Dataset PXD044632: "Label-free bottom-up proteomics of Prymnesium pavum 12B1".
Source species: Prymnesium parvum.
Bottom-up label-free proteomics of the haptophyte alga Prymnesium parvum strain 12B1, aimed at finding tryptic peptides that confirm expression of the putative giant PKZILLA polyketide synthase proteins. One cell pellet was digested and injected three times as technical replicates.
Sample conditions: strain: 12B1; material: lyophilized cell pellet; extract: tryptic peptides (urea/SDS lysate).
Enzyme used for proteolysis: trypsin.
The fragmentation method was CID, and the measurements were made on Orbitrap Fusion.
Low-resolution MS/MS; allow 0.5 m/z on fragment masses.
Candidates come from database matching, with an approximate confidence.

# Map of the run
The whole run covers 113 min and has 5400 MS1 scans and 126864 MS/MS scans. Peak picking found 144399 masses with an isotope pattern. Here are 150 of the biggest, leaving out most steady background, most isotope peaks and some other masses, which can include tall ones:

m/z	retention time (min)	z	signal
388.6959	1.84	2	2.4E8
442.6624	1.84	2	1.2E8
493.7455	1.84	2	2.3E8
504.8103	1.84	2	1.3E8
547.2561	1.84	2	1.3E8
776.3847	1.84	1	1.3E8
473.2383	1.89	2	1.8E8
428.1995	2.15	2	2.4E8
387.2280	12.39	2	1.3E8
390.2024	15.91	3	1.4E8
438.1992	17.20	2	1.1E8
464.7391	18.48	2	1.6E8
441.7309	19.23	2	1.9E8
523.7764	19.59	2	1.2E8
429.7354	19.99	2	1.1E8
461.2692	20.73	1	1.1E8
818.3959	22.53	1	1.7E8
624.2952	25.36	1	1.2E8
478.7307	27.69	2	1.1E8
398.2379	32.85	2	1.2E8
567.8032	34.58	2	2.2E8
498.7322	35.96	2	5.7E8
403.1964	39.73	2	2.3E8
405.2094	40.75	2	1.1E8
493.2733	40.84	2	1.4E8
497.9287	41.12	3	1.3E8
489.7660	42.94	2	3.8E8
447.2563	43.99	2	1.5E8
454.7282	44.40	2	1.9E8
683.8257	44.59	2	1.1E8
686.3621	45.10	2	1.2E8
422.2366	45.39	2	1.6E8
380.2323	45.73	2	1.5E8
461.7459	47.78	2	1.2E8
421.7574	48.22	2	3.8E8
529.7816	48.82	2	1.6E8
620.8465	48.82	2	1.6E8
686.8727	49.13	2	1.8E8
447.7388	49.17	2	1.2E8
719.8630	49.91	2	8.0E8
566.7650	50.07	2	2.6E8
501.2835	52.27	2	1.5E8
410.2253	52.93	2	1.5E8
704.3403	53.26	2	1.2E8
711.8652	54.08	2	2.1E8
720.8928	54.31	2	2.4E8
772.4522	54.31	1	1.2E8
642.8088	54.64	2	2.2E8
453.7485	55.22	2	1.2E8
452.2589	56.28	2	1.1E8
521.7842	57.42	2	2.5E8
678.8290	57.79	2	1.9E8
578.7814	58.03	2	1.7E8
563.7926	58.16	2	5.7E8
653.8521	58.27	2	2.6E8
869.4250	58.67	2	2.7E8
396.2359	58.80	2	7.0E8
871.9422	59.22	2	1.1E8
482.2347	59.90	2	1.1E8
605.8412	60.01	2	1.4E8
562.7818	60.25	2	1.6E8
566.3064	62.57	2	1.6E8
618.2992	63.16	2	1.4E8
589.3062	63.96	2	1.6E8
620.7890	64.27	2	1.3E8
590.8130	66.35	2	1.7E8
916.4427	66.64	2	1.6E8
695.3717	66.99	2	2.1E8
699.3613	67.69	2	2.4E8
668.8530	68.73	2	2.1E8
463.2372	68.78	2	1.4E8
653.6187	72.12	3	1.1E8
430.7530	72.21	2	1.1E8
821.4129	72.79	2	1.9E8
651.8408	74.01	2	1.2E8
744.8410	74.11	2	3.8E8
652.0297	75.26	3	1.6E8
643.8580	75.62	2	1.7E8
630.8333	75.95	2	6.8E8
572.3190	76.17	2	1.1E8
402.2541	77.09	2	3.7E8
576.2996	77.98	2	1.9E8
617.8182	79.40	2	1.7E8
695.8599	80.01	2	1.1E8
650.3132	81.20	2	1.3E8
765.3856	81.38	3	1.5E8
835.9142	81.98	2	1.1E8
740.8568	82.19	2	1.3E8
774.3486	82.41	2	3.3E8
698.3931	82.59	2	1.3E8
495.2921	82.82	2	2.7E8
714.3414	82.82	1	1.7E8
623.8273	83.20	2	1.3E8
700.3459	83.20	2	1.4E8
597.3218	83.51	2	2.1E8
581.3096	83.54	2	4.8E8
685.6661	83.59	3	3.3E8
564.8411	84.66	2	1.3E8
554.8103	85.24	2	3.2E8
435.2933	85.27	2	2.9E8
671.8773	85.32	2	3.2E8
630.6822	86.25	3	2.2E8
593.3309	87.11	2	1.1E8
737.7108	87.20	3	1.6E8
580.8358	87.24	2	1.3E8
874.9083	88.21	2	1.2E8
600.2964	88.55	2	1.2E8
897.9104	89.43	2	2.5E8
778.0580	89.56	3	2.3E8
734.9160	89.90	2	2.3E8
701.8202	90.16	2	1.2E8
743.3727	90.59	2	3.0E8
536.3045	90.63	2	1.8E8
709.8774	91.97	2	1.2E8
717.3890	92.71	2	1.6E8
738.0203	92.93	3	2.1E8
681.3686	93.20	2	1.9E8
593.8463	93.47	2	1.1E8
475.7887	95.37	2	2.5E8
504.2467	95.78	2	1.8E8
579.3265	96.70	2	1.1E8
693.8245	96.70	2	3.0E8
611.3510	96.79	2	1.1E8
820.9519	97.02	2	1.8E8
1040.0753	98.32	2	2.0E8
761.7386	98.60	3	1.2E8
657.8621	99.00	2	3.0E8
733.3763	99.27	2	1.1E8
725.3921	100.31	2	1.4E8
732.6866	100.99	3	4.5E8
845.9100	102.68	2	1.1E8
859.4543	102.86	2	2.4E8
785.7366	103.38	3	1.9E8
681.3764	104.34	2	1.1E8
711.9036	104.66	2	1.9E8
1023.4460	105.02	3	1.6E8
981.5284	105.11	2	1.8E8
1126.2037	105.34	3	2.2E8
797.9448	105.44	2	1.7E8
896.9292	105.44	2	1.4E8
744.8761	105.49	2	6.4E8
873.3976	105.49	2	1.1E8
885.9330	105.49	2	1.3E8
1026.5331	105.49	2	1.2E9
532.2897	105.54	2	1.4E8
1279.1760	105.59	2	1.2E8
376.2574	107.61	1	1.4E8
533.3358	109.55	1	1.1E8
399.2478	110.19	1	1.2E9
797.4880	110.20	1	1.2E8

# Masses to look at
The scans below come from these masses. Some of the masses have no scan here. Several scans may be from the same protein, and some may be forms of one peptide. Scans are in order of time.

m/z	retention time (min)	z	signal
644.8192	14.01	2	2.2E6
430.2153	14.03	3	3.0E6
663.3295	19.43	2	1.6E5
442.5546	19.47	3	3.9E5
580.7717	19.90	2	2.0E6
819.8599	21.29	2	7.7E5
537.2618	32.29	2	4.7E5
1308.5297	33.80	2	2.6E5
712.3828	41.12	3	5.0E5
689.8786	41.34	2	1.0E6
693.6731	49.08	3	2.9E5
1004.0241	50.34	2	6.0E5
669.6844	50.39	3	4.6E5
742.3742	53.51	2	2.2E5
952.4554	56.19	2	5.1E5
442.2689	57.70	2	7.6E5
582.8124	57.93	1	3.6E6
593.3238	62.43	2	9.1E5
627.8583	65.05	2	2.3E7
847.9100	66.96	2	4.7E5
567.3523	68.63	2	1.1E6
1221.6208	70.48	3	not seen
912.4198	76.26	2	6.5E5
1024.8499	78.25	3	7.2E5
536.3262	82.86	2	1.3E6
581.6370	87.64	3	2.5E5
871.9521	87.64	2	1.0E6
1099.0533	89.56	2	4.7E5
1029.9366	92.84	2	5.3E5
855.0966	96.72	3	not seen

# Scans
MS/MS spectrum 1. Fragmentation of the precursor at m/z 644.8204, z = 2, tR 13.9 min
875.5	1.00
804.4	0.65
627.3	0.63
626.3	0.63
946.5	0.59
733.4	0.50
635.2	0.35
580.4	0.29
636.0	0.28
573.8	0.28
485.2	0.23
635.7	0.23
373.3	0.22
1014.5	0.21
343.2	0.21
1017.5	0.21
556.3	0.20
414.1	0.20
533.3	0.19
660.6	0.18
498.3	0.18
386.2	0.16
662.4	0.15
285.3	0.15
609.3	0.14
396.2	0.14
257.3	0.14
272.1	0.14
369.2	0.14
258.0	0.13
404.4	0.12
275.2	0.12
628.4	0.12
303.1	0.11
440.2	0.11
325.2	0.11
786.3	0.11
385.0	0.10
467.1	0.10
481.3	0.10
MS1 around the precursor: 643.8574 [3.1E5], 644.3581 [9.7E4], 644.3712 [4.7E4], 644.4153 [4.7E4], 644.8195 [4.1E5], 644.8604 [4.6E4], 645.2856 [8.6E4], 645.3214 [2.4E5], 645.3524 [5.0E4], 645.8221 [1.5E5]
Interpreted peaks:
275.2: y2 +KK
404.4: y3 +E
533.3: y4 +E
662.4: y5 +E
733.4: y6 +A
804.4: y7 +A
875.5: y8 +A
946.5: y9 +A
1017.5: y10 +A
573.8: y11 2+ +E
272.1: b3 +AAE
343.2: b4 +A
414.1: b5 +A
485.2: b6 +A
556.3: b7 +A
627.3: b8 +A
1014.5: b11 +EEE
257.3: y2-H2O
325.2: b4-H2O
396.2: b5-H2O
386.2: a5 or y3-H2O
609.3: b8-H2O or y12 2+
635.7: precursor-H2O 2+
628.4: b8 isotope
Match: AAEAAAAAEEEKK [confident]

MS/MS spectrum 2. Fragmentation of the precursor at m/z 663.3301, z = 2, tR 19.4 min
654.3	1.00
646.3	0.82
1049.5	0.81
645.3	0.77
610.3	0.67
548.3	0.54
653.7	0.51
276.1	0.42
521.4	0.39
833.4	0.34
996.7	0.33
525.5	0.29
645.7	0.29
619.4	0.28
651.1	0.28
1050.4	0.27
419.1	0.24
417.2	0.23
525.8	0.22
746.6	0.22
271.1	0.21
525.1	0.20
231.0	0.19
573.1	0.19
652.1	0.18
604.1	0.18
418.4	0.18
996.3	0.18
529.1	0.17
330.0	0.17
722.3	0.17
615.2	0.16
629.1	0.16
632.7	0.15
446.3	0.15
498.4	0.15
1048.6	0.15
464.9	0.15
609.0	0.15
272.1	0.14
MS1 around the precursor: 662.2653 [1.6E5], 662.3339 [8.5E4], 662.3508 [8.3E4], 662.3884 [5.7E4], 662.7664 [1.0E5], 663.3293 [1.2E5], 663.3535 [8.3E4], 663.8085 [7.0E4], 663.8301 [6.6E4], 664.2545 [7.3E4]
Interpreted peaks:
746.6: y7
833.4: y8 +S
417.2: y8 2+
996.7: y9 +Y
548.3: y10 2+ +V
231.0: b2 +TE
330.0: b3 +V
651.1: b6 +YSA
271.1: y3-H2O
654.3: precursor-H2O 2+
Match: TEVYSAKEEAAK [confident]

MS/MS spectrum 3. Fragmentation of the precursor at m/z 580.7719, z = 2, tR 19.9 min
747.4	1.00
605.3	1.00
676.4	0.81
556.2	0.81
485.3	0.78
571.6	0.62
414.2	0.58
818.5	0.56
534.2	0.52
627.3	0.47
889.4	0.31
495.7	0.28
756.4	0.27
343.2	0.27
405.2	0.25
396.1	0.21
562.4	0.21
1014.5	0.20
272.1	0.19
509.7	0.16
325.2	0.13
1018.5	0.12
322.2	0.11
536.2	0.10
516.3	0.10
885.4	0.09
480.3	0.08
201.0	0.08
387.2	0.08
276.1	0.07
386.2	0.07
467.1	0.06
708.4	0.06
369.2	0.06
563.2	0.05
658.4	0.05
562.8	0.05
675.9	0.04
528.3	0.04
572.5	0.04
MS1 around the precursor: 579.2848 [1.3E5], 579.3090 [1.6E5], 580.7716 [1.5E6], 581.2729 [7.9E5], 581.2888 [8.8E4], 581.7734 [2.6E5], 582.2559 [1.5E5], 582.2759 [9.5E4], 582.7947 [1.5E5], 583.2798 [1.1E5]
Against scan 1, this peptide measures about 128.10 Da lighter. The peaks in common include that scan's b3, b4, b5, b6, b7, b8 and b11. Shifted by that mass: scan 1's y3 to 276.1 (y2 here), y4 to 405.2 (y3 here), y5 to 534.2 (y4 here), y6 to 605.3 (y5 here), y7 to 676.4 (y6 here).
Interpreted peaks:
276.1: y2 +EK
405.2: y3 +E
534.2: y4 +E
605.3: y5 +A
676.4: y6 +A
747.4: y7 +A
818.5: y8 +A
889.4: y9 +A
1018.5: y10 +E
509.7: y10 2+
272.1: b3 +AAE
343.2: b4 +A
414.2: b5 +A
485.3: b6 +A
556.2: b7 +A
627.3: b8 +A
756.4: b9 +E
885.4: b10 +E
1014.5: b11 +E
387.2: y3-H2O
516.3: y4-H2O
658.4: y6-H2O
536.2: y11-H2O 2+
325.2: b4-H2O
396.1: b5-H2O
467.1: b6-H2O
386.2: a5
528.3: a7
571.6: precursor-H2O 2+
Match: AAEAAAAAEEEK [confident]

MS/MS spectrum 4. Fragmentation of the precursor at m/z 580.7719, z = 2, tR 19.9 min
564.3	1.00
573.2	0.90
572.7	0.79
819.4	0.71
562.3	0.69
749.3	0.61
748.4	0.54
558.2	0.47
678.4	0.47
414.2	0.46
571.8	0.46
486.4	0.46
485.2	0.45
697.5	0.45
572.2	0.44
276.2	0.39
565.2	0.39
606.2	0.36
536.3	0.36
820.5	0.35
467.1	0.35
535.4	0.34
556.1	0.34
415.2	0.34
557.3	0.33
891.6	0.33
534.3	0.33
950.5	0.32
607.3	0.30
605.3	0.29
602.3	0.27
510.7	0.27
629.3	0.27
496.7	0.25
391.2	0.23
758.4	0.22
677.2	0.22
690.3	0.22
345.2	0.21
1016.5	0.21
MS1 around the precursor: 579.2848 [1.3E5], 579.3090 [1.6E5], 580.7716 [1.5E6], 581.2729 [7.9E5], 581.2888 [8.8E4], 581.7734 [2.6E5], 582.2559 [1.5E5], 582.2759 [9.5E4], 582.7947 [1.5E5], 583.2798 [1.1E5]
Same precursor as scan 3 and at about the same time. Recurring here: scan 3's b5, b6, b7, y2, y4 and y5.
Interpreted peaks:
276.2: y2 +EK
534.3: y4 +EE
605.3: y5 +A
414.2: b5
485.2: b6 +A
556.1: b7 +A
571.8: precursor-H2O 2+
Match: AAEAAAAAEEEK [probable]

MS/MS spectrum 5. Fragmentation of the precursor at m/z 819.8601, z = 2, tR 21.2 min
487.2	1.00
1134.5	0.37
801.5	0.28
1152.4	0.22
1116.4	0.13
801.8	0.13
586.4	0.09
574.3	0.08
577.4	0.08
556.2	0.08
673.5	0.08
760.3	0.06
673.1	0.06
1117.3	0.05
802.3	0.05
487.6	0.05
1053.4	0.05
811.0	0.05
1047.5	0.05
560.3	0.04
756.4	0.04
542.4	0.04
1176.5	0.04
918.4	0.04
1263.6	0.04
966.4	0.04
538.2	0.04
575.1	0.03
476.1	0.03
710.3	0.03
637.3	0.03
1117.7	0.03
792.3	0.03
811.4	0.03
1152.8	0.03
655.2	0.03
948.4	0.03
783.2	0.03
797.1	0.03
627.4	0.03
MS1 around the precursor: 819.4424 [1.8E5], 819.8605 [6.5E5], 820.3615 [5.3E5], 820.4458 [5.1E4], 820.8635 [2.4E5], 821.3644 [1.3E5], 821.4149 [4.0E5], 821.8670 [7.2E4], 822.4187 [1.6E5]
Interpreted peaks:
487.2: y4
586.4: y5 +V
673.5: y6 +S
760.3: y7 +S
918.4: y9 +TG
1047.5: y10 +E
1176.5: y11 +E
1263.6: y12 +S
966.4: b10
1053.4: b11 +S
1152.4: b12 +V
574.3: b6-H2O
948.4: b10-H2O
1134.5: b12-H2O
811.0: precursor-H2O 2+
Match: SNSSSEETGSSVPSQR [confident]

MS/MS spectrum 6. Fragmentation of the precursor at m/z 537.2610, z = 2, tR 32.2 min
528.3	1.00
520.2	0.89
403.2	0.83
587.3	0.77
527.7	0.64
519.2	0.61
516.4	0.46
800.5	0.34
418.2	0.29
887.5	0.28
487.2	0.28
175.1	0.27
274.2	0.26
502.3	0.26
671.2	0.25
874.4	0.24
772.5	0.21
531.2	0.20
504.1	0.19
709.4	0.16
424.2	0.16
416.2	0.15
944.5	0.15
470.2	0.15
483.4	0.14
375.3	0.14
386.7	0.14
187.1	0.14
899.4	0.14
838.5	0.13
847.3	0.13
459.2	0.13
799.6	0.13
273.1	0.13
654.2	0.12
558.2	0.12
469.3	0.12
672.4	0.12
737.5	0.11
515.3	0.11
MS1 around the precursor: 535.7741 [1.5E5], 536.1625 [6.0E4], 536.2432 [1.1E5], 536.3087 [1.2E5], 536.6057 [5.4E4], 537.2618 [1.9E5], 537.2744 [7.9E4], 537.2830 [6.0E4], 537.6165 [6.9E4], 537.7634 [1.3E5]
Interpreted peaks:
175.1: y1 +R
274.2: y2 +V
403.2: y3 +E
516.4: y4 +I
587.3: y5 +A
772.5: y7 +GQ
386.7: y7 2+
887.5: y8 +D
187.1: b2 +GE
487.2: b5 +DGQ
558.2: b6 +A
671.2: b7 +I
800.5: b8 +E
899.4: b9 +V
469.3: b5-H2O
470.2: b5-NH3
654.2: b7-NH3
459.2: a5
528.3: precursor-H2O 2+
672.4: b7 isotope
Match: GEDGQAIEVR [confident]

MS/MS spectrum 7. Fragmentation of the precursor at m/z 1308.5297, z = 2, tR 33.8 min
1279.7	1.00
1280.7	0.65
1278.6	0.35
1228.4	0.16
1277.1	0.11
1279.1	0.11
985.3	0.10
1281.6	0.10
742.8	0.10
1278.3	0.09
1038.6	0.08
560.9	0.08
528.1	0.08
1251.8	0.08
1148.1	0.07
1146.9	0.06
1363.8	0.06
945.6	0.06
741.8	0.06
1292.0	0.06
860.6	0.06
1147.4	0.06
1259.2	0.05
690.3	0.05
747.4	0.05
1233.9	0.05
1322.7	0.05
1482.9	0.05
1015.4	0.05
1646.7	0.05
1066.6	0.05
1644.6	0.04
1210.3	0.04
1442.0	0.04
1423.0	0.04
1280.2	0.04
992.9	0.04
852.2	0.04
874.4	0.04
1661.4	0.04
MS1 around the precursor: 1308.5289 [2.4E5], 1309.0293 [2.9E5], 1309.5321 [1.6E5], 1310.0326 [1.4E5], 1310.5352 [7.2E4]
Interpreted peaks: none
Match: unknown

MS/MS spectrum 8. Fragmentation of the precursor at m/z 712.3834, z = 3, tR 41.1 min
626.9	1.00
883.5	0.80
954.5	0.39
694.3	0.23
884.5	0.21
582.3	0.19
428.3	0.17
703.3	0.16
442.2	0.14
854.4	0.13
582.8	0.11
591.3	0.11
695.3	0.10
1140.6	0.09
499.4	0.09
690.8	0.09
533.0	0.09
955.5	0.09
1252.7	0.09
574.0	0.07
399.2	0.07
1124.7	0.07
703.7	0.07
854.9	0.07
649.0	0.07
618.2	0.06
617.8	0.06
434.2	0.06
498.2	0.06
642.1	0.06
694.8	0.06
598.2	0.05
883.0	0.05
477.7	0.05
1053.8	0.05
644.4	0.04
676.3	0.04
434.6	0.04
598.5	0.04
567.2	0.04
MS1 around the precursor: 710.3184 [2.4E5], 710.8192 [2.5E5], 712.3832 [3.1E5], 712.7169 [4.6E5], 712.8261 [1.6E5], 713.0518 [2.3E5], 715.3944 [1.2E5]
Interpreted peaks:
428.3: y4
499.4: y5 +A
883.5: y9
442.2: y9 2+
954.5: y10 +A
477.7: y10 2+
1140.6: y12 +SV
399.2: b4
591.3: b12 2+
1252.7: b13 +A
626.9: b13 2+
854.4: b18 2+
533.0: b11-H2O 2+
582.3: b12-H2O 2+
617.8: b13-H2O 2+
884.5: y9 isotope
955.5: y10 isotope
Match: KAQAPAQQTASVAPTSVAPSPK [probable]

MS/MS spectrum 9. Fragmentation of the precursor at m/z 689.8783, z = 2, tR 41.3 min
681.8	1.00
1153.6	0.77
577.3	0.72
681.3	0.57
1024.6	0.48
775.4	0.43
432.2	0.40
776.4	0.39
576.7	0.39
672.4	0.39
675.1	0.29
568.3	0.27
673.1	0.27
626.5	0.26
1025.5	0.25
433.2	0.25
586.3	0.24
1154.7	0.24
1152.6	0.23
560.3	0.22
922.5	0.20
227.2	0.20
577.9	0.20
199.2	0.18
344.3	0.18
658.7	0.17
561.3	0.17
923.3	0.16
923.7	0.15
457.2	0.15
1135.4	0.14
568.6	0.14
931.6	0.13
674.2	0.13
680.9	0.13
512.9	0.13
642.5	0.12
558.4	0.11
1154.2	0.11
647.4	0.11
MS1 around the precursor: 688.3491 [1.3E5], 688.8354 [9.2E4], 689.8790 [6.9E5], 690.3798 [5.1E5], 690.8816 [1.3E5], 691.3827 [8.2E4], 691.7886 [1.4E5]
Interpreted peaks: none
Match: no peptide assigned

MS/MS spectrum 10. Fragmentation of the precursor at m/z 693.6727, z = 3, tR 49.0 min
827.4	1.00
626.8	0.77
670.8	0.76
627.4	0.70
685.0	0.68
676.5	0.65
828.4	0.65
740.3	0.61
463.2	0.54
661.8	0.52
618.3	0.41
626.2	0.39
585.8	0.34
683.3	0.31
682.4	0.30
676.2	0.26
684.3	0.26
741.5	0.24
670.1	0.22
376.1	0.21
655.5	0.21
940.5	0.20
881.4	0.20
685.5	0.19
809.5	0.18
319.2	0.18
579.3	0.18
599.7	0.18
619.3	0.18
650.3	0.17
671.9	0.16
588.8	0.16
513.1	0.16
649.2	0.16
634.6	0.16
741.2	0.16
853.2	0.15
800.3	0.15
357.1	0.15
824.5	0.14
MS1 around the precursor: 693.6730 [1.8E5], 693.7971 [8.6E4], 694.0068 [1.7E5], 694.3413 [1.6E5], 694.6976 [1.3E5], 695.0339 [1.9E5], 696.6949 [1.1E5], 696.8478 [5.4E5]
Interpreted peaks:
319.2: y3 +SGR
376.1: y4 +G
463.2: y5 +S
626.2: y6 +Y
683.3: y7 +G
740.3: y8 +G
827.4: y9 +S
940.5: y10 +L
599.7: y13 2+ +GSN
357.1: b3 +SIR
881.4: b9
626.8: b13 2+
670.8: b14 2+ +S
741.2: y8 isotope
828.4: y9 isotope
Match: SIRPSPGVSGSNLSGGYSGSGR [confident]

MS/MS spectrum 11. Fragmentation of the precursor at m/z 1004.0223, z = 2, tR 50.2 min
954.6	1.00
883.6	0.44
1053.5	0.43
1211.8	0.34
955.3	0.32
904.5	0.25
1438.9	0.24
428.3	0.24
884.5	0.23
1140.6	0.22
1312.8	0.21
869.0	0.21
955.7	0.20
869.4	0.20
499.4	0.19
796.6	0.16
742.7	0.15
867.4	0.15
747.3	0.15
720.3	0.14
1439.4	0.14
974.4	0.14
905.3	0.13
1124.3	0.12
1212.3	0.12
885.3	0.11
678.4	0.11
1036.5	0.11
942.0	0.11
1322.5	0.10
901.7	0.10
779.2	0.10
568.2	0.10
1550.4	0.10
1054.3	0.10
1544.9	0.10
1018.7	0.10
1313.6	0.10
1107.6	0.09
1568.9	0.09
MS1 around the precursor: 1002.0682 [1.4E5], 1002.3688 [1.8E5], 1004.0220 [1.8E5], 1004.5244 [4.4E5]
Compared with scan 8, this peptide measures about 128.10 Da lighter. The peaks in common include that scan's y4, y5, y9, y10 and y12.
Interpreted peaks:
428.3: y4
499.4: y5 +A
883.6: y9
954.6: y10 +A
1140.6: y12 +SV
1211.8: y13 +A
1312.8: y14 +T
1568.9: y16 +QQ
869.0: y18 2+ +PA
904.5: y19 2+ +A
796.6: b8
867.4: b9 +A
1322.5: b14
678.4: b7-NH3
779.2: b8-NH3
1107.6: b12-NH3
1036.5: b11-NH3 or y11-NH3
1053.5: y11 or b11
884.5: y9 isotope
Match: AQAPAQQTASVAPTSVAPSPK [confident]

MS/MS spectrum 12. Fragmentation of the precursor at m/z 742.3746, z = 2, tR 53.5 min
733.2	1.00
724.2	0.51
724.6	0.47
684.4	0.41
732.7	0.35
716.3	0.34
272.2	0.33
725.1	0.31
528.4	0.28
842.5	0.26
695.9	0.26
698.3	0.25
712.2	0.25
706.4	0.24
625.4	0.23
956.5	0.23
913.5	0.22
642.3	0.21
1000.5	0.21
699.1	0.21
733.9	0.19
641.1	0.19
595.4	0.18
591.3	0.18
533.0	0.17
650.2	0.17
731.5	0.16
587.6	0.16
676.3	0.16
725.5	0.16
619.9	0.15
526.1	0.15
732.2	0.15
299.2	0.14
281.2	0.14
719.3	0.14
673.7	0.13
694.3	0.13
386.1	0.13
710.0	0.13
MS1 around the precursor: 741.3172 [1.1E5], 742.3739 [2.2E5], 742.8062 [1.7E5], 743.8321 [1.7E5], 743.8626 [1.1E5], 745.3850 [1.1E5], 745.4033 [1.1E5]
Interpreted peaks:
272.2: y2 +PR
386.1: y3 +N
528.4: y5 +AA
684.4: y7 +GV
842.5: y9 +SA
913.5: y10 +A
1000.5: y11 +S
642.3: b7
956.5: b11
733.2: precursor-H2O 2+
Match: APDLSSASAGVAANPR [confident]

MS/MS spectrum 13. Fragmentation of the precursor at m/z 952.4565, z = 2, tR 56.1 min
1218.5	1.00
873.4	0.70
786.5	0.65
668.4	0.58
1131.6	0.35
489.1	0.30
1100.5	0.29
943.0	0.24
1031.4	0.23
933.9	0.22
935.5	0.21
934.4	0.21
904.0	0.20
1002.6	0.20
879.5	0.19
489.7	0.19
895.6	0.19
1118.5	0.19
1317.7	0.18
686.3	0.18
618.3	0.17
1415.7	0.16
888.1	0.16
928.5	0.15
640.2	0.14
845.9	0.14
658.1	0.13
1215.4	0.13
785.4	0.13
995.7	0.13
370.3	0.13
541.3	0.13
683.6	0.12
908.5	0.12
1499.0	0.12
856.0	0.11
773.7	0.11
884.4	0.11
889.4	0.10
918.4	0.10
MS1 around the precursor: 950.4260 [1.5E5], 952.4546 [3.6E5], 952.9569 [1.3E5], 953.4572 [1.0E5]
Interpreted peaks:
489.1: y4
618.3: y5 +E
786.5: y7 +PA
873.4: y8 +S
1002.6: y9 +E
1131.6: y10 +E
1218.5: y11 +S
1317.7: y12 +V
686.3: b7
1031.4: b10 +SEE
1118.5: b11 +S
1215.4: b12 +P
1415.7: b14 +AE
370.3: y3-H2O
668.4: b7-H2O
884.4: b9-H2O
1100.5: b11-H2O
Match: LTEGGEVSEESPAETQIK [confident]

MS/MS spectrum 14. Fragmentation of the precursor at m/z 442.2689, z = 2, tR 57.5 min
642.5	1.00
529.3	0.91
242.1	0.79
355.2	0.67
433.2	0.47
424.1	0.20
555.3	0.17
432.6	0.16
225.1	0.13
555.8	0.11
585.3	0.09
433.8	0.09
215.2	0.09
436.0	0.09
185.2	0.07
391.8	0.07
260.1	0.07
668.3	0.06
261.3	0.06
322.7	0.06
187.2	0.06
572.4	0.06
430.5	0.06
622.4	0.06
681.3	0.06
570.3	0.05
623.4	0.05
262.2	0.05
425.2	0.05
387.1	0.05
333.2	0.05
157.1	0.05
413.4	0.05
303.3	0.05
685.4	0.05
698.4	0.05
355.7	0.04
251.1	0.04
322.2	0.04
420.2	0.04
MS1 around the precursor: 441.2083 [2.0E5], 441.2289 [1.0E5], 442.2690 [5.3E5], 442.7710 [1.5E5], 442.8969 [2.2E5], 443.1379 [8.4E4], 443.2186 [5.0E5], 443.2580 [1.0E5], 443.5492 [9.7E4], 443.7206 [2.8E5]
Interpreted peaks:
333.2: y3 +TGR
529.3: y5 +PV
642.5: y6 +L
242.1: b2 +LQ
355.2: b3 +L
157.1: y1-H2O
215.2: y2-NH3
225.1: b2-NH3
433.2: precursor-H2O 2+
Match: LQLPVTGR [confident]

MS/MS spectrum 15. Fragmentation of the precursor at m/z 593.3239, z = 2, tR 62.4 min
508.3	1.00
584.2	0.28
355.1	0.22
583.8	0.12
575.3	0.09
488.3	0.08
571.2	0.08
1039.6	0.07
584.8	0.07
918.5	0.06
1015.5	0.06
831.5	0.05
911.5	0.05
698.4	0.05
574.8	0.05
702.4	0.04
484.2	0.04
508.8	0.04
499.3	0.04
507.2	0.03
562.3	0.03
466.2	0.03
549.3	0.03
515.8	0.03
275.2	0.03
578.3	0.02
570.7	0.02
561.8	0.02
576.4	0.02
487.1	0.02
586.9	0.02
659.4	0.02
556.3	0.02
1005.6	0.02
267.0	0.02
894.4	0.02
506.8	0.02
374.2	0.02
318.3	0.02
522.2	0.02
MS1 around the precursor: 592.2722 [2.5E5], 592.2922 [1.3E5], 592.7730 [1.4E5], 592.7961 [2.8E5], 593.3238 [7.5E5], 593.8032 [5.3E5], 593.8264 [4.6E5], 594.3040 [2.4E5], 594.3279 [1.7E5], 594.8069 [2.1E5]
Interpreted peaks:
275.2: y2 +QK
374.2: y3 +V
488.3: y4 +N
702.4: y6 +LT
831.5: y7 +E
918.5: y8 +S
1015.5: y9 +P
508.3: y9 2+
355.1: b4
484.2: b5 +E
698.4: b7 +LT
911.5: b9 +NV
1039.6: b10 +Q
571.2: y5-H2O
466.2: b5-H2O
894.4: b9-NH3
584.2: precursor-H2O 2+
Match: GLPSELTNVQK [confident]

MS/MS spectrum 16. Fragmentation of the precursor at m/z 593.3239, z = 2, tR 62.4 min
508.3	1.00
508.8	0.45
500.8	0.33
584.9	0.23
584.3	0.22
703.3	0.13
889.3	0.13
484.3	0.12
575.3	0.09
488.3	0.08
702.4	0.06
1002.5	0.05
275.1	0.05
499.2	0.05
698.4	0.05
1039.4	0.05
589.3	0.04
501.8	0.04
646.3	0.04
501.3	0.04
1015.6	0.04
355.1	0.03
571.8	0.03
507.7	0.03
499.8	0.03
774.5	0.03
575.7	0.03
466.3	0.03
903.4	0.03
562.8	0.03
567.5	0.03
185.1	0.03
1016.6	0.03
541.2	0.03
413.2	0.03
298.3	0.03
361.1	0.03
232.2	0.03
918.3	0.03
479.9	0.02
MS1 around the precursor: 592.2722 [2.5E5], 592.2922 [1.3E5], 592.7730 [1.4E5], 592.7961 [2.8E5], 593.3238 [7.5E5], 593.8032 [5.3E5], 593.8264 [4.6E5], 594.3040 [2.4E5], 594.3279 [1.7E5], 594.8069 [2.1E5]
Same precursor as scan 15 and at about the same time. Recurring here: scan 15's b5, b7, b10, y2, y4, y6, y9 and y9 2+.
Interpreted peaks:
275.1: y2 +QK
488.3: y4 +NV
589.3: y5 +T
702.4: y6 +L
1015.6: y9 +PSE
508.3: y9 2+
355.1: b4
484.3: b5 +E
698.4: b7 +LT
1039.4: b10 +NVQ
466.3: b5-H2O
584.3: precursor-H2O 2+
1016.6: y9 isotope
Match: GLPSELTNVQK [confident]

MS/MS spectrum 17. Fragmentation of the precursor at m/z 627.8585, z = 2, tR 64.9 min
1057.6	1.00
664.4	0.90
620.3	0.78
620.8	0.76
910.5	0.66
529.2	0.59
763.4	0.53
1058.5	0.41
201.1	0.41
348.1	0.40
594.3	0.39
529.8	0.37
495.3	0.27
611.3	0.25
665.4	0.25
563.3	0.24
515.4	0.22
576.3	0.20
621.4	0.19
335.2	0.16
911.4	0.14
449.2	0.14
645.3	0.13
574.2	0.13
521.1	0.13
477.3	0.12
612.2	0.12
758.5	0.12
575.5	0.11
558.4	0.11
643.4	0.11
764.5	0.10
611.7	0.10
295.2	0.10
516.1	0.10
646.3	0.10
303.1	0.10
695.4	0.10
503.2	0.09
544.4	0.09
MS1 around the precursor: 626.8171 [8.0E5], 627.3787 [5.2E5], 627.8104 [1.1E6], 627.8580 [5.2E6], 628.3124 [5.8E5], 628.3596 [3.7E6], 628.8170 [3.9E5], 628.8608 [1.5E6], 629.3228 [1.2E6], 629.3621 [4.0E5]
Interpreted peaks:
544.4: y5
643.4: y6 +V
201.1: b2 +AE
910.5: b10
495.3: b6-H2O
594.3: b7-H2O
911.4: b10 isotope
Match: AEAAAVVVQAAVR [unlikely]

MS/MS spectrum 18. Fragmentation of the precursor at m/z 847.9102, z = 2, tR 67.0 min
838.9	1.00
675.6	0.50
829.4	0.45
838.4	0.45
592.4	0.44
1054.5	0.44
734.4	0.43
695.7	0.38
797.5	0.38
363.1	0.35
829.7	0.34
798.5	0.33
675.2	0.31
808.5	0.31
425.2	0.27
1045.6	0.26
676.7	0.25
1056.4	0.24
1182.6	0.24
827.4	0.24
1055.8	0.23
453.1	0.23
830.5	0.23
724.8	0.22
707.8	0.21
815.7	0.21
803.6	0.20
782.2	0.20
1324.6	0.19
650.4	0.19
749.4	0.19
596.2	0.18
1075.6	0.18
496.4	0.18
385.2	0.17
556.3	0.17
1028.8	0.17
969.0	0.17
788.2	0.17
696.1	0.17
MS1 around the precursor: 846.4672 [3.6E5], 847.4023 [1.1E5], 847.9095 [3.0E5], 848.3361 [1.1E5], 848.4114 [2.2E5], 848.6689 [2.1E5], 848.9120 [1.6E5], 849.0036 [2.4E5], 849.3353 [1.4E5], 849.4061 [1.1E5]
Interpreted peaks:
363.1: y3 +SEK
650.4: y6 +TSV
797.5: y7 +F
1054.5: y9 +QE
1182.6: y10 +Q
1324.6: y12 +AA
1045.6: b9
425.2: b4-NH3
496.4: b5-NH3
838.9: precursor-H2O 2+
Match: QLEAAQQEFTSVSEK [probable]

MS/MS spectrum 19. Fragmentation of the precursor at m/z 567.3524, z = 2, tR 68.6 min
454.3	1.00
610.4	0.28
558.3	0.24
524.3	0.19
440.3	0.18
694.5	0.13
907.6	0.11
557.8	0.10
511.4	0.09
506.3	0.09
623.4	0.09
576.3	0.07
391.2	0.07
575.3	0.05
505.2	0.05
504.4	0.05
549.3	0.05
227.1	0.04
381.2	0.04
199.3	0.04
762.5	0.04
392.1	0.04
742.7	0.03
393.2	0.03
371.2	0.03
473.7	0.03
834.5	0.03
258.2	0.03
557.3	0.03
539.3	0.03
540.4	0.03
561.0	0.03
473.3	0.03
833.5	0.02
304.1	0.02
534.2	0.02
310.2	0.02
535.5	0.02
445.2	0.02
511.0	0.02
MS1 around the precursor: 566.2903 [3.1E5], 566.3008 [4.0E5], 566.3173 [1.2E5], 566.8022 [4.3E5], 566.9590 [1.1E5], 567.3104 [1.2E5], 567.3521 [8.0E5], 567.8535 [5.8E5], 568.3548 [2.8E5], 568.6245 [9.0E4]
Interpreted peaks:
440.3: y4
511.4: y5 +A
610.4: y6 +V
907.6: y9 +PTV
454.3: y9 2+
511.0: y10 2+ +L
227.1: b2 +LL
524.3: b5 +PTV
623.4: b6 +V
694.5: b7 +A
506.3: b5-H2O
199.3: a2
558.3: precursor-H2O 2+
Match: LLPTVVAPAPR [confident]

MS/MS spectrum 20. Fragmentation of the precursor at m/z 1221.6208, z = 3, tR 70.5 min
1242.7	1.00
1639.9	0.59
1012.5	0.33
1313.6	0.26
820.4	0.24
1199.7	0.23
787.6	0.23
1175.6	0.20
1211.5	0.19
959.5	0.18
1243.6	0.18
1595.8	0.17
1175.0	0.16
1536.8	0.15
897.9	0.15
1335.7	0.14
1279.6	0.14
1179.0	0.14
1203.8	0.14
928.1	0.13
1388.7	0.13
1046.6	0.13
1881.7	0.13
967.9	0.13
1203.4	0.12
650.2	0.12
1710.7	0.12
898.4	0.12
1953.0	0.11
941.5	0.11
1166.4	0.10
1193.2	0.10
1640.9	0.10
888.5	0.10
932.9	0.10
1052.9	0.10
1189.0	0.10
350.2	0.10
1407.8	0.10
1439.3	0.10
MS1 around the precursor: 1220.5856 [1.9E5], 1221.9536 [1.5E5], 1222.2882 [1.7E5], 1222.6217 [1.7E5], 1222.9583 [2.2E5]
Interpreted peaks:
787.6: y9
888.5: y10 +T
959.5: y11 +A
1046.6: y12 +S
1242.7: y14 +PV
1313.6: y15 +A
1639.9: y19
1710.7: y20 +A
1279.6: b12
1407.8: b13 +Q
1595.8: b15 +ST
897.9: b18 2+ +AGA
1953.0: b20 +SA
1012.5: b21 2+ +A
1175.6: b25 2+
1211.5: b26 2+ +A
1536.8: b33 2+
967.9: b20-H2O 2+
1166.4: b25-H2O 2+
820.4: b8-NH3 or y19 2+
941.5: y11-H2O or b19 2+
1243.6: y14 isotope
1640.9: y19 isotope
Match: ITPPQTAQQQSVQSTAGASAAPASAAPVSATPVSGAAASK [probable]

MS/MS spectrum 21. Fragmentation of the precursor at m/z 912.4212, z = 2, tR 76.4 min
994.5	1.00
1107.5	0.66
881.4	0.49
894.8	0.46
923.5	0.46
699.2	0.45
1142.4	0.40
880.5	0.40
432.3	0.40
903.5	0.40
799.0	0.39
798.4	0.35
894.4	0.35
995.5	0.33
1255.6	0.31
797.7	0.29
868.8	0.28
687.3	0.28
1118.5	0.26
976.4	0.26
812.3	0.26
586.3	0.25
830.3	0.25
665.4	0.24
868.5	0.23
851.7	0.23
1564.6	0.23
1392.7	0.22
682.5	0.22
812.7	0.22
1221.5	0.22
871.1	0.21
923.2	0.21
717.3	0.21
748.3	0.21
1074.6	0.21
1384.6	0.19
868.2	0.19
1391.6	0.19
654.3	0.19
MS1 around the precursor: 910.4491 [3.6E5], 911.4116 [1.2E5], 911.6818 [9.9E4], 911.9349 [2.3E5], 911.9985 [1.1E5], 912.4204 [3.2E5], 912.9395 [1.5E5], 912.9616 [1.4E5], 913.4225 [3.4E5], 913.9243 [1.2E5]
Interpreted peaks:
923.5: y9
994.5: y10 +A
1107.5: y11 +L
717.3: b7
830.3: b8 +L
976.4: y10-H2O
586.3: b6-H2O
699.2: b7-H2O
812.3: b8-H2O
903.5: precursor-H2O 2+
995.5: y10 isotope
Match: EGEGC(+57.02)ALLATTGVTDSSR [possible]

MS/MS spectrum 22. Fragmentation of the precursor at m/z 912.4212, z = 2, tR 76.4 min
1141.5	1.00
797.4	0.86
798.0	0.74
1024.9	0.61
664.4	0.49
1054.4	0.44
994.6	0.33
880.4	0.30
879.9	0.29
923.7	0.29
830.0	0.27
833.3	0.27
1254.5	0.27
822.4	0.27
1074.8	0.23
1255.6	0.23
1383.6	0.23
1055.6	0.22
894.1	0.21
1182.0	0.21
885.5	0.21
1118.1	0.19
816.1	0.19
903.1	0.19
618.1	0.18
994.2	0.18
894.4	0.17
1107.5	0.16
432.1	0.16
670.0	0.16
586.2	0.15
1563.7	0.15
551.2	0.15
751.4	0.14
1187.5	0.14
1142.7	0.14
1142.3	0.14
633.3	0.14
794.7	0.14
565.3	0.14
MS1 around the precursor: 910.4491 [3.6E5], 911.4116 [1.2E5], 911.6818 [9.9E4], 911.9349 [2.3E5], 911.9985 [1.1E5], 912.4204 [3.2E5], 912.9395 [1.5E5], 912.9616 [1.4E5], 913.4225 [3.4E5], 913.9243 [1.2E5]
Interpreted peaks:
565.3: y5
664.4: y6 +V
822.4: y8 +TG
994.6: y10 +AT
1107.5: y11 +L
586.2: b6-H2O
Match: EGEGC(+57.02)ALLATTGVTDSSR [probable]

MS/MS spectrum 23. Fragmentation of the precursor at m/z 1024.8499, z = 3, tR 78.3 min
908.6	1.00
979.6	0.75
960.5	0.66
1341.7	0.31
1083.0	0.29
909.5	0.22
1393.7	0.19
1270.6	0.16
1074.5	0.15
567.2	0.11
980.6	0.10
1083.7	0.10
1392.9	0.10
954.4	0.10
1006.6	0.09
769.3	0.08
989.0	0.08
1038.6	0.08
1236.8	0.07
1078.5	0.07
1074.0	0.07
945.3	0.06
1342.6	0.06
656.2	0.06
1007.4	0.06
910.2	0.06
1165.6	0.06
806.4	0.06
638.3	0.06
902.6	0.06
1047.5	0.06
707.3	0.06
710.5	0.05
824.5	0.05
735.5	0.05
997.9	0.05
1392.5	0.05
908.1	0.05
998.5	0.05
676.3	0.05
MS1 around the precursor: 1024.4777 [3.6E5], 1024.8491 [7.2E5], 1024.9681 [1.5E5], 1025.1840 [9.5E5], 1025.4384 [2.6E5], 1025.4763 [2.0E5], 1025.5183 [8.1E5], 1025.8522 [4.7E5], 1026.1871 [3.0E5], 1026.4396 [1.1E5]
Interpreted peaks:
710.5: y7
908.6: y9 +PT
979.6: y10 +A
1078.5: y11 +V
1165.6: y12 +S
769.3: b6
1270.6: b11
1341.7: b12 +A
954.4: b18 2+
997.9: b19 2+ +S
1047.5: b20 2+ +V
1083.0: b21 2+ +A
989.0: b19-H2O 2+
1038.6: b20-H2O 2+
1074.5: b21-H2O 2+ or b21-NH3 2+
980.6: y10 isotope
1342.6: b12 isotope
Match: QQTPQWGTNTQAPAQQAASVAPTPVAQAPK [probable]

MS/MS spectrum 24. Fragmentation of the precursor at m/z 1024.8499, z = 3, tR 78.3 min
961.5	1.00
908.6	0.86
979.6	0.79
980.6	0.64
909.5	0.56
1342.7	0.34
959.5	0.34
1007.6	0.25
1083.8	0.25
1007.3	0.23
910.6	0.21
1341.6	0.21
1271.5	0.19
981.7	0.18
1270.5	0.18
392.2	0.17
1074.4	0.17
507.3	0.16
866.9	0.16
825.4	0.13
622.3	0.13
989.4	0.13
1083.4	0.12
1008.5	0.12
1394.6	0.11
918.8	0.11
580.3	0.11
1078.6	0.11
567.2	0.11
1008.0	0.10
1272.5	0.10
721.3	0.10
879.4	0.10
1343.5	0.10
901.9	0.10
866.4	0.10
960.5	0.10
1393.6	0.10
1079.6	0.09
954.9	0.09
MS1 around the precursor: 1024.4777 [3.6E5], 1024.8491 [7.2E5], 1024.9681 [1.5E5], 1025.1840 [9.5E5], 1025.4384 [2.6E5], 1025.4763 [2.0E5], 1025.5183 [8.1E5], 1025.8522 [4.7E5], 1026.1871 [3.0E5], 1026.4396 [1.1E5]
Same precursor as scan 23 and at about the same time. The peaks in common include scan 23's b11, b12, b21 2+, y9, y10 and y11.
Interpreted peaks:
908.6: y9
979.6: y10 +A
1078.6: y11 +V
866.9: y18 2+
901.9: y19 2+ +A
1270.5: b11
1341.6: b12 +A
918.8: b17 2+
954.9: b18 2+ +A
1083.4: b21 2+ +SVA
961.5: y10-H2O
1007.6: y21-H2O 2+
909.5: y9 isotope
1079.6: y11 isotope
Match: QQTPQWGTNTQAPAQQAASVAPTPVAQAPK [possible]

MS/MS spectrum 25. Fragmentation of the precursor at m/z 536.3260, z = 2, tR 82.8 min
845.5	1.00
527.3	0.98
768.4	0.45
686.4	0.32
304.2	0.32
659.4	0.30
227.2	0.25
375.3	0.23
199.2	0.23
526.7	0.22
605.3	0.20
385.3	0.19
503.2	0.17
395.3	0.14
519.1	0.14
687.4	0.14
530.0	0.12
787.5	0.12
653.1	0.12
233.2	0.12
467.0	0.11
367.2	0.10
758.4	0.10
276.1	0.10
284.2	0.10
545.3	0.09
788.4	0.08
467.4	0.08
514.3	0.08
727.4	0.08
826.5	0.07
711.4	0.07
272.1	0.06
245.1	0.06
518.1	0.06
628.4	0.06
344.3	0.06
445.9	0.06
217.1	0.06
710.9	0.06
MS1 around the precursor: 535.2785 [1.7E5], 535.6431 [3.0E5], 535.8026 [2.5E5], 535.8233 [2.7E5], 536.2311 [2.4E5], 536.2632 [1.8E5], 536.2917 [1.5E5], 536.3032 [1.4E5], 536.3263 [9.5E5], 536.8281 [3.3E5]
Interpreted peaks:
375.3: y3 +SLR
545.3: y5 +GI
659.4: y6 +N
758.4: y7 +V
845.5: y8 +S
227.2: b2 +IL
395.3: b4-H2O
199.2: a2
385.3: a4
Match: ILSVNGISLR [confident]

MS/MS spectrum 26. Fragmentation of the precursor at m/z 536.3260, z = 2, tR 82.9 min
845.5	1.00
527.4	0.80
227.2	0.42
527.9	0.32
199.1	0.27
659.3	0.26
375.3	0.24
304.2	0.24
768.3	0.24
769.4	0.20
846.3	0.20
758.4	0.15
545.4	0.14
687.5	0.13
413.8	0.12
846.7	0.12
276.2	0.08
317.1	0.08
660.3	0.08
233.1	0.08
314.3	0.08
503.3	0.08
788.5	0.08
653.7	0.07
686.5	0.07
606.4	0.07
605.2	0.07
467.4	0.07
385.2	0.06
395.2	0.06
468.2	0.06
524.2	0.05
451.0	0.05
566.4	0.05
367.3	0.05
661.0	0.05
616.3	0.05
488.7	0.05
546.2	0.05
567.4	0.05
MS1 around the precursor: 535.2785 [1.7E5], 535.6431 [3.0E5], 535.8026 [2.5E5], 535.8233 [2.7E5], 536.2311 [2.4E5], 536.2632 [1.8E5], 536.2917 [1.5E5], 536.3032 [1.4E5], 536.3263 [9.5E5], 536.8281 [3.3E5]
The same precursor as scan 25 and at about the same time. The peaks in common include that scan's b2, y3, y5, y6, y7 and y8.
Interpreted peaks:
375.3: y3 +SLR
545.4: y5 +GI
659.3: y6 +N
758.4: y7 +V
845.5: y8 +S
227.2: b2 +IL
314.3: b3 +S
395.2: b4-H2O
566.4: b6-H2O
199.1: a2
385.2: a4
546.2: y5 isotope
660.3: y6 isotope
846.3: y8 isotope
Match: ILSVNGISLR [confident]

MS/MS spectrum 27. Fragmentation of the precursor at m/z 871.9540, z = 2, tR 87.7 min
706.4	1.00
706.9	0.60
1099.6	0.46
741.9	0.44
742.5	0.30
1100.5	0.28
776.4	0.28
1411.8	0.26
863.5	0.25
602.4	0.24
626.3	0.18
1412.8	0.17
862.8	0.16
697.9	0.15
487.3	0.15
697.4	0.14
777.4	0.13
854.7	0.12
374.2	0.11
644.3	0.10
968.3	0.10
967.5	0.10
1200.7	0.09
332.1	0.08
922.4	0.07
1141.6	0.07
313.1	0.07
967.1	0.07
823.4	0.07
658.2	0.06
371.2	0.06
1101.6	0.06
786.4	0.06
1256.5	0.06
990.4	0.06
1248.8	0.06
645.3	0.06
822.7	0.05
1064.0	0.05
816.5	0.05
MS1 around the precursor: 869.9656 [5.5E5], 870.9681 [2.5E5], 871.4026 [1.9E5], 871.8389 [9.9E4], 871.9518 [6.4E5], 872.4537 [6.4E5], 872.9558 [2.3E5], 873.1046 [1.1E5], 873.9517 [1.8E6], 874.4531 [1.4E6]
Interpreted peaks:
374.2: y3 +AQR
487.3: y4 +L
602.4: y5 +D
786.4: y7 +AI
1099.6: y10 +PSE
1200.7: y11 +T
1411.8: y13 +PN
706.4: y13 2+
741.9: y14 2+ +A
332.1: b3 +IFA
644.3: b6 +PNT
1141.6: b11
626.3: b6-H2O
697.4: y6-H2O or y13-H2O 2+
862.8: precursor-H2O 2+
645.3: b6 isotope
1100.5: y10 isotope
1412.8: y13 isotope
Match: IFAPNTPSEAIDLAQR [confident]

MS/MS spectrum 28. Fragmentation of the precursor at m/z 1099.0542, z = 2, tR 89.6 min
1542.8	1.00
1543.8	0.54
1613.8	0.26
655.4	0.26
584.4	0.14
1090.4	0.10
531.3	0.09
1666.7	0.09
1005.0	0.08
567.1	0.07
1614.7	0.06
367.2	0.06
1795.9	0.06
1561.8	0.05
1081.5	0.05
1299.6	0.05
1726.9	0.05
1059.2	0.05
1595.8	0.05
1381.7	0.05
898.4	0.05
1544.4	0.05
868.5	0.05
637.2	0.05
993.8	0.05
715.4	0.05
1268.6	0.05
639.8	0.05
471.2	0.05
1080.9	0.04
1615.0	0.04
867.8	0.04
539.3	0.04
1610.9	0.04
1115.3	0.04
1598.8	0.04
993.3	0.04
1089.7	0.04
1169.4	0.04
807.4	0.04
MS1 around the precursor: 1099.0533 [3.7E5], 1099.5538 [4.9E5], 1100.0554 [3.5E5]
Interpreted peaks:
531.3: y4
715.4: y6 +LA
1542.8: y14
1613.8: y15 +A
807.4: y15 2+
1726.9: y16 +L
471.2: b5
584.4: b6 +L
655.4: b7 +A
1268.6: b13
1381.7: b14 +L
1666.7: b17 +TLA
1795.9: b18 +E
637.2: b7-H2O
868.5: a10
1090.4: precursor-H2O 2+
1543.8: y14 isotope
1614.7: y15 isotope
Match: AAEQALAPSGENELTLAELNR [probable]

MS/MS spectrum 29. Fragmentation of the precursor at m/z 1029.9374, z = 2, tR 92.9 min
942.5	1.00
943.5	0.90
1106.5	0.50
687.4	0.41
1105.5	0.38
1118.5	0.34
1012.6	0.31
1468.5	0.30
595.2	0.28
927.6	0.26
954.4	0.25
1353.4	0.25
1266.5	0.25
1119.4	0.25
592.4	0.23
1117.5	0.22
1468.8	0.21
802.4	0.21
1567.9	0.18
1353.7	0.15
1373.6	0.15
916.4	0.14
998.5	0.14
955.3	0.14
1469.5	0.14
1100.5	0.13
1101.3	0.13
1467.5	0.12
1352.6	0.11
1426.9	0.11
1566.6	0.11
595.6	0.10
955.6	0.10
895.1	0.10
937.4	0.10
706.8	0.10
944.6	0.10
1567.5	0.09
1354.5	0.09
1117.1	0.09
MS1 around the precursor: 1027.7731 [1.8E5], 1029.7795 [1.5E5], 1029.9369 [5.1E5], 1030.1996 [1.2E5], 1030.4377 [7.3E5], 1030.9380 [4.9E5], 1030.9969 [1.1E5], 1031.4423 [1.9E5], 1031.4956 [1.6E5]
Interpreted peaks:
595.2: y5
942.5: y8 +PSY
1105.5: y9 +Y
1352.6: y11 +SC(+57.02)
1467.5: y12 +D
1566.6: y13 +V
592.4: b5
954.4: b8 +DSC(+57.02)
1117.5: b9 +Y
955.3: b8 isotope
1567.5: y13 isotope
Match: TDLYVDSC(+57.02)YPSYSFDAR [probable]

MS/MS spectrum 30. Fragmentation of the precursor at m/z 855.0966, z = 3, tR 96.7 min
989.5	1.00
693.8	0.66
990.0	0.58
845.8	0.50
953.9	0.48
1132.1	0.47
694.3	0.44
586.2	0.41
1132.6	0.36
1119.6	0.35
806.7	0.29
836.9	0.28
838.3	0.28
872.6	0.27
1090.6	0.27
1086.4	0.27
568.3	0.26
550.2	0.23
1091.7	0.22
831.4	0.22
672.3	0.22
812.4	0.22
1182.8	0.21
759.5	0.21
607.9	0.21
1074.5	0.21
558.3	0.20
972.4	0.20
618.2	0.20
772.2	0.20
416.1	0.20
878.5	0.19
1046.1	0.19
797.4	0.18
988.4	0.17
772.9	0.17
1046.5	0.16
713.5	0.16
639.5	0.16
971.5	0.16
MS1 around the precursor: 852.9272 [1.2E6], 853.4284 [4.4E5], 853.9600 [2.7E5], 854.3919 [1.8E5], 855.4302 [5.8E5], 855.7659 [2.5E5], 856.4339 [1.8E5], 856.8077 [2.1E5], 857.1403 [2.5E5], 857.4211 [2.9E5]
Interpreted peaks:
759.5: y7
971.5: y9 +PD
1086.4: y10 +D
607.9: y11 2+ +K
772.2: y14 2+ +VTE
872.6: y16 2+ +SL
953.9: y17 2+ +Y
989.5: y18 2+ +A
1046.1: y19 2+ +I
1074.5: y20 2+ +G
1132.1: y21 2+ +D
1182.8: y22 2+ +T
416.1: b5
586.2: b7 +GI
1119.6: b12
845.8: b17 2+
568.3: b7-H2O
558.3: a7
672.3: y6 or y12 2+
Match: AGATDGIAYSLVTEKDPDSAVDLVR [confident]

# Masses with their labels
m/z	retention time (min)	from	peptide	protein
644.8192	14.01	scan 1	AAEAAAAAEEEKK	Uncharacterized protein (A0AB34IKG8)
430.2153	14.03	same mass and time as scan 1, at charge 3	AAEAAAAAEEEKK	Uncharacterized protein (A0AB34IKG8)
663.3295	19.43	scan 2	TEVYSAKEEAAK	Uncharacterized protein (A0AB34IKG8)
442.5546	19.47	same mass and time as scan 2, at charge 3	TEVYSAKEEAAK	Uncharacterized protein (A0AB34IKG8)
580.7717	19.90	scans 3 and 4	AAEAAAAAEEEK	Uncharacterized protein (A0AB34IKG8)
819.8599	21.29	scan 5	SNSSSEETGSSVPSQR	Protein kinase domain-containing protein (A0AB34JIE0)
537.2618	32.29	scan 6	GEDGQAIEVR	J domain-containing protein (A0AB34IRW8)
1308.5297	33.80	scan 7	unlabelled	-
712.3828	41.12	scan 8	KAQAPAQQTASVAPTSVAPSPK	Bestrophin homolog (A0AB34JB94)
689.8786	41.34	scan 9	unlabelled	-
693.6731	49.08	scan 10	SIRPSPGVSGSNLSGGYSGSGR	SH3 domain-containing protein (A0AB34K077)
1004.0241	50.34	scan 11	AQAPAQQTASVAPTSVAPSPK	Bestrophin homolog (A0AB34JB94)
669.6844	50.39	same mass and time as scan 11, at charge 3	AQAPAQQTASVAPTSVAPSPK	Bestrophin homolog (A0AB34JB94)
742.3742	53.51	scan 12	APDLSSASAGVAANPR	SH3 domain-containing protein (A0AB34K077)
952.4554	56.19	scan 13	LTEGGEVSEESPAETQIK	Protein kinase domain-containing protein (A0AB34JIE0)
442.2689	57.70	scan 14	LQLPVTGR	Protein kinase domain-containing protein (A0AB34JIE0)
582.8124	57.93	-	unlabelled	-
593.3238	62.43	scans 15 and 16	GLPSELTNVQK	Polycystin cation channel PKD1/PKD2 domain-containing protein (A0AB34IBN8)
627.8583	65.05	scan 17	AEAAAVVVQAAVR (only a guess)	PH domain-containing protein (A0AB34JE94), if the peptide is right
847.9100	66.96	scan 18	QLEAAQQEFTSVSEK	Polycystin cation channel PKD1/PKD2 domain-containing protein (A0AB34IBN8)
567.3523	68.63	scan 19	LLPTVVAPAPR	J domain-containing protein (A0AB34IRW8)
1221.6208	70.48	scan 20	ITPPQTAQQQSVQSTAGASAAPASAAPVSATPVSGAAASK	Bestrophin homolog (A0AB34JB94)
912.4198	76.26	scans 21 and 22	EGEGC(+57.02)ALLATTGVTDSSR	Polycystin cation channel PKD1/PKD2 domain-containing protein (A0AB34IBN8)
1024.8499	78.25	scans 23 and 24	QQTPQWGTNTQAPAQQAASVAPTPVAQAPK	Bestrophin homolog (A0AB34JB94)
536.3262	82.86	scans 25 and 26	ILSVNGISLR	J domain-containing protein (A0AB34IRW8)
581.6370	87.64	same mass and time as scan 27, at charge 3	IFAPNTPSEAIDLAQR	Protein kinase domain-containing protein (A0AB34JIE0)
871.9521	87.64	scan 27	IFAPNTPSEAIDLAQR	Protein kinase domain-containing protein (A0AB34JIE0)
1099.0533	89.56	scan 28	AAEQALAPSGENELTLAELNR	Polycystin cation channel PKD1/PKD2 domain-containing protein (A0AB34IBN8)
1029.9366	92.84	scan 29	TDLYVDSC(+57.02)YPSYSFDAR	Polycystin cation channel PKD1/PKD2 domain-containing protein (A0AB34IBN8)
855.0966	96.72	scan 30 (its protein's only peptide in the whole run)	AGATDGIAYSLVTEKDPDSAVDLVR	RNA helicase (A0AB34IEP3) (rests on one peptide)

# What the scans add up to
- Scans 1, 2, 3 and 4: 3 peptides of Uncharacterized protein (AB1Y20_011806, A0AB34IKG8). These scans cover residues 270-281 and 562-574 of its 893 residues.
- Scans 5, 13, 14 and 27: 4 peptides of Protein kinase domain-containing protein (AB1Y20_021331, A0AB34JIE0). These scans cover residues 276-291, 321-336, 425-432 and 567-584 of its 587 residues.
- Scans 6, 19, 25 and 26: 3 peptides of J domain-containing protein (AB1Y20_010613, A0AB34IRW8). These scans cover residues 273-282, 321-330 and 349-359 of its 429 residues.
- Scans 8, 11, 20 and 23: 4 peptides of Bestrophin homolog (AB1Y20_003327, A0AB34JB94). These scans cover residues 402-441, 506-527 and 541-570 of its 692 residues. Scan 24 may belong here too.
- Scans 10 and 12: 2 peptides of SH3 domain-containing protein (AB1Y20_015036, A0AB34K077). These scans cover residues 1256-1271 and 1355-1376 of its 1420 residues.
- Scans 15, 16, 18, 22, 28 and 29: 5 peptides of Polycystin cation channel PKD1/PKD2 domain-containing protein (AB1Y20_016555, A0AB34IBN8). These scans cover residues 13-27, 63-83, 238-248 and 365-399 of its 827 residues. Scan 21 may belong here too.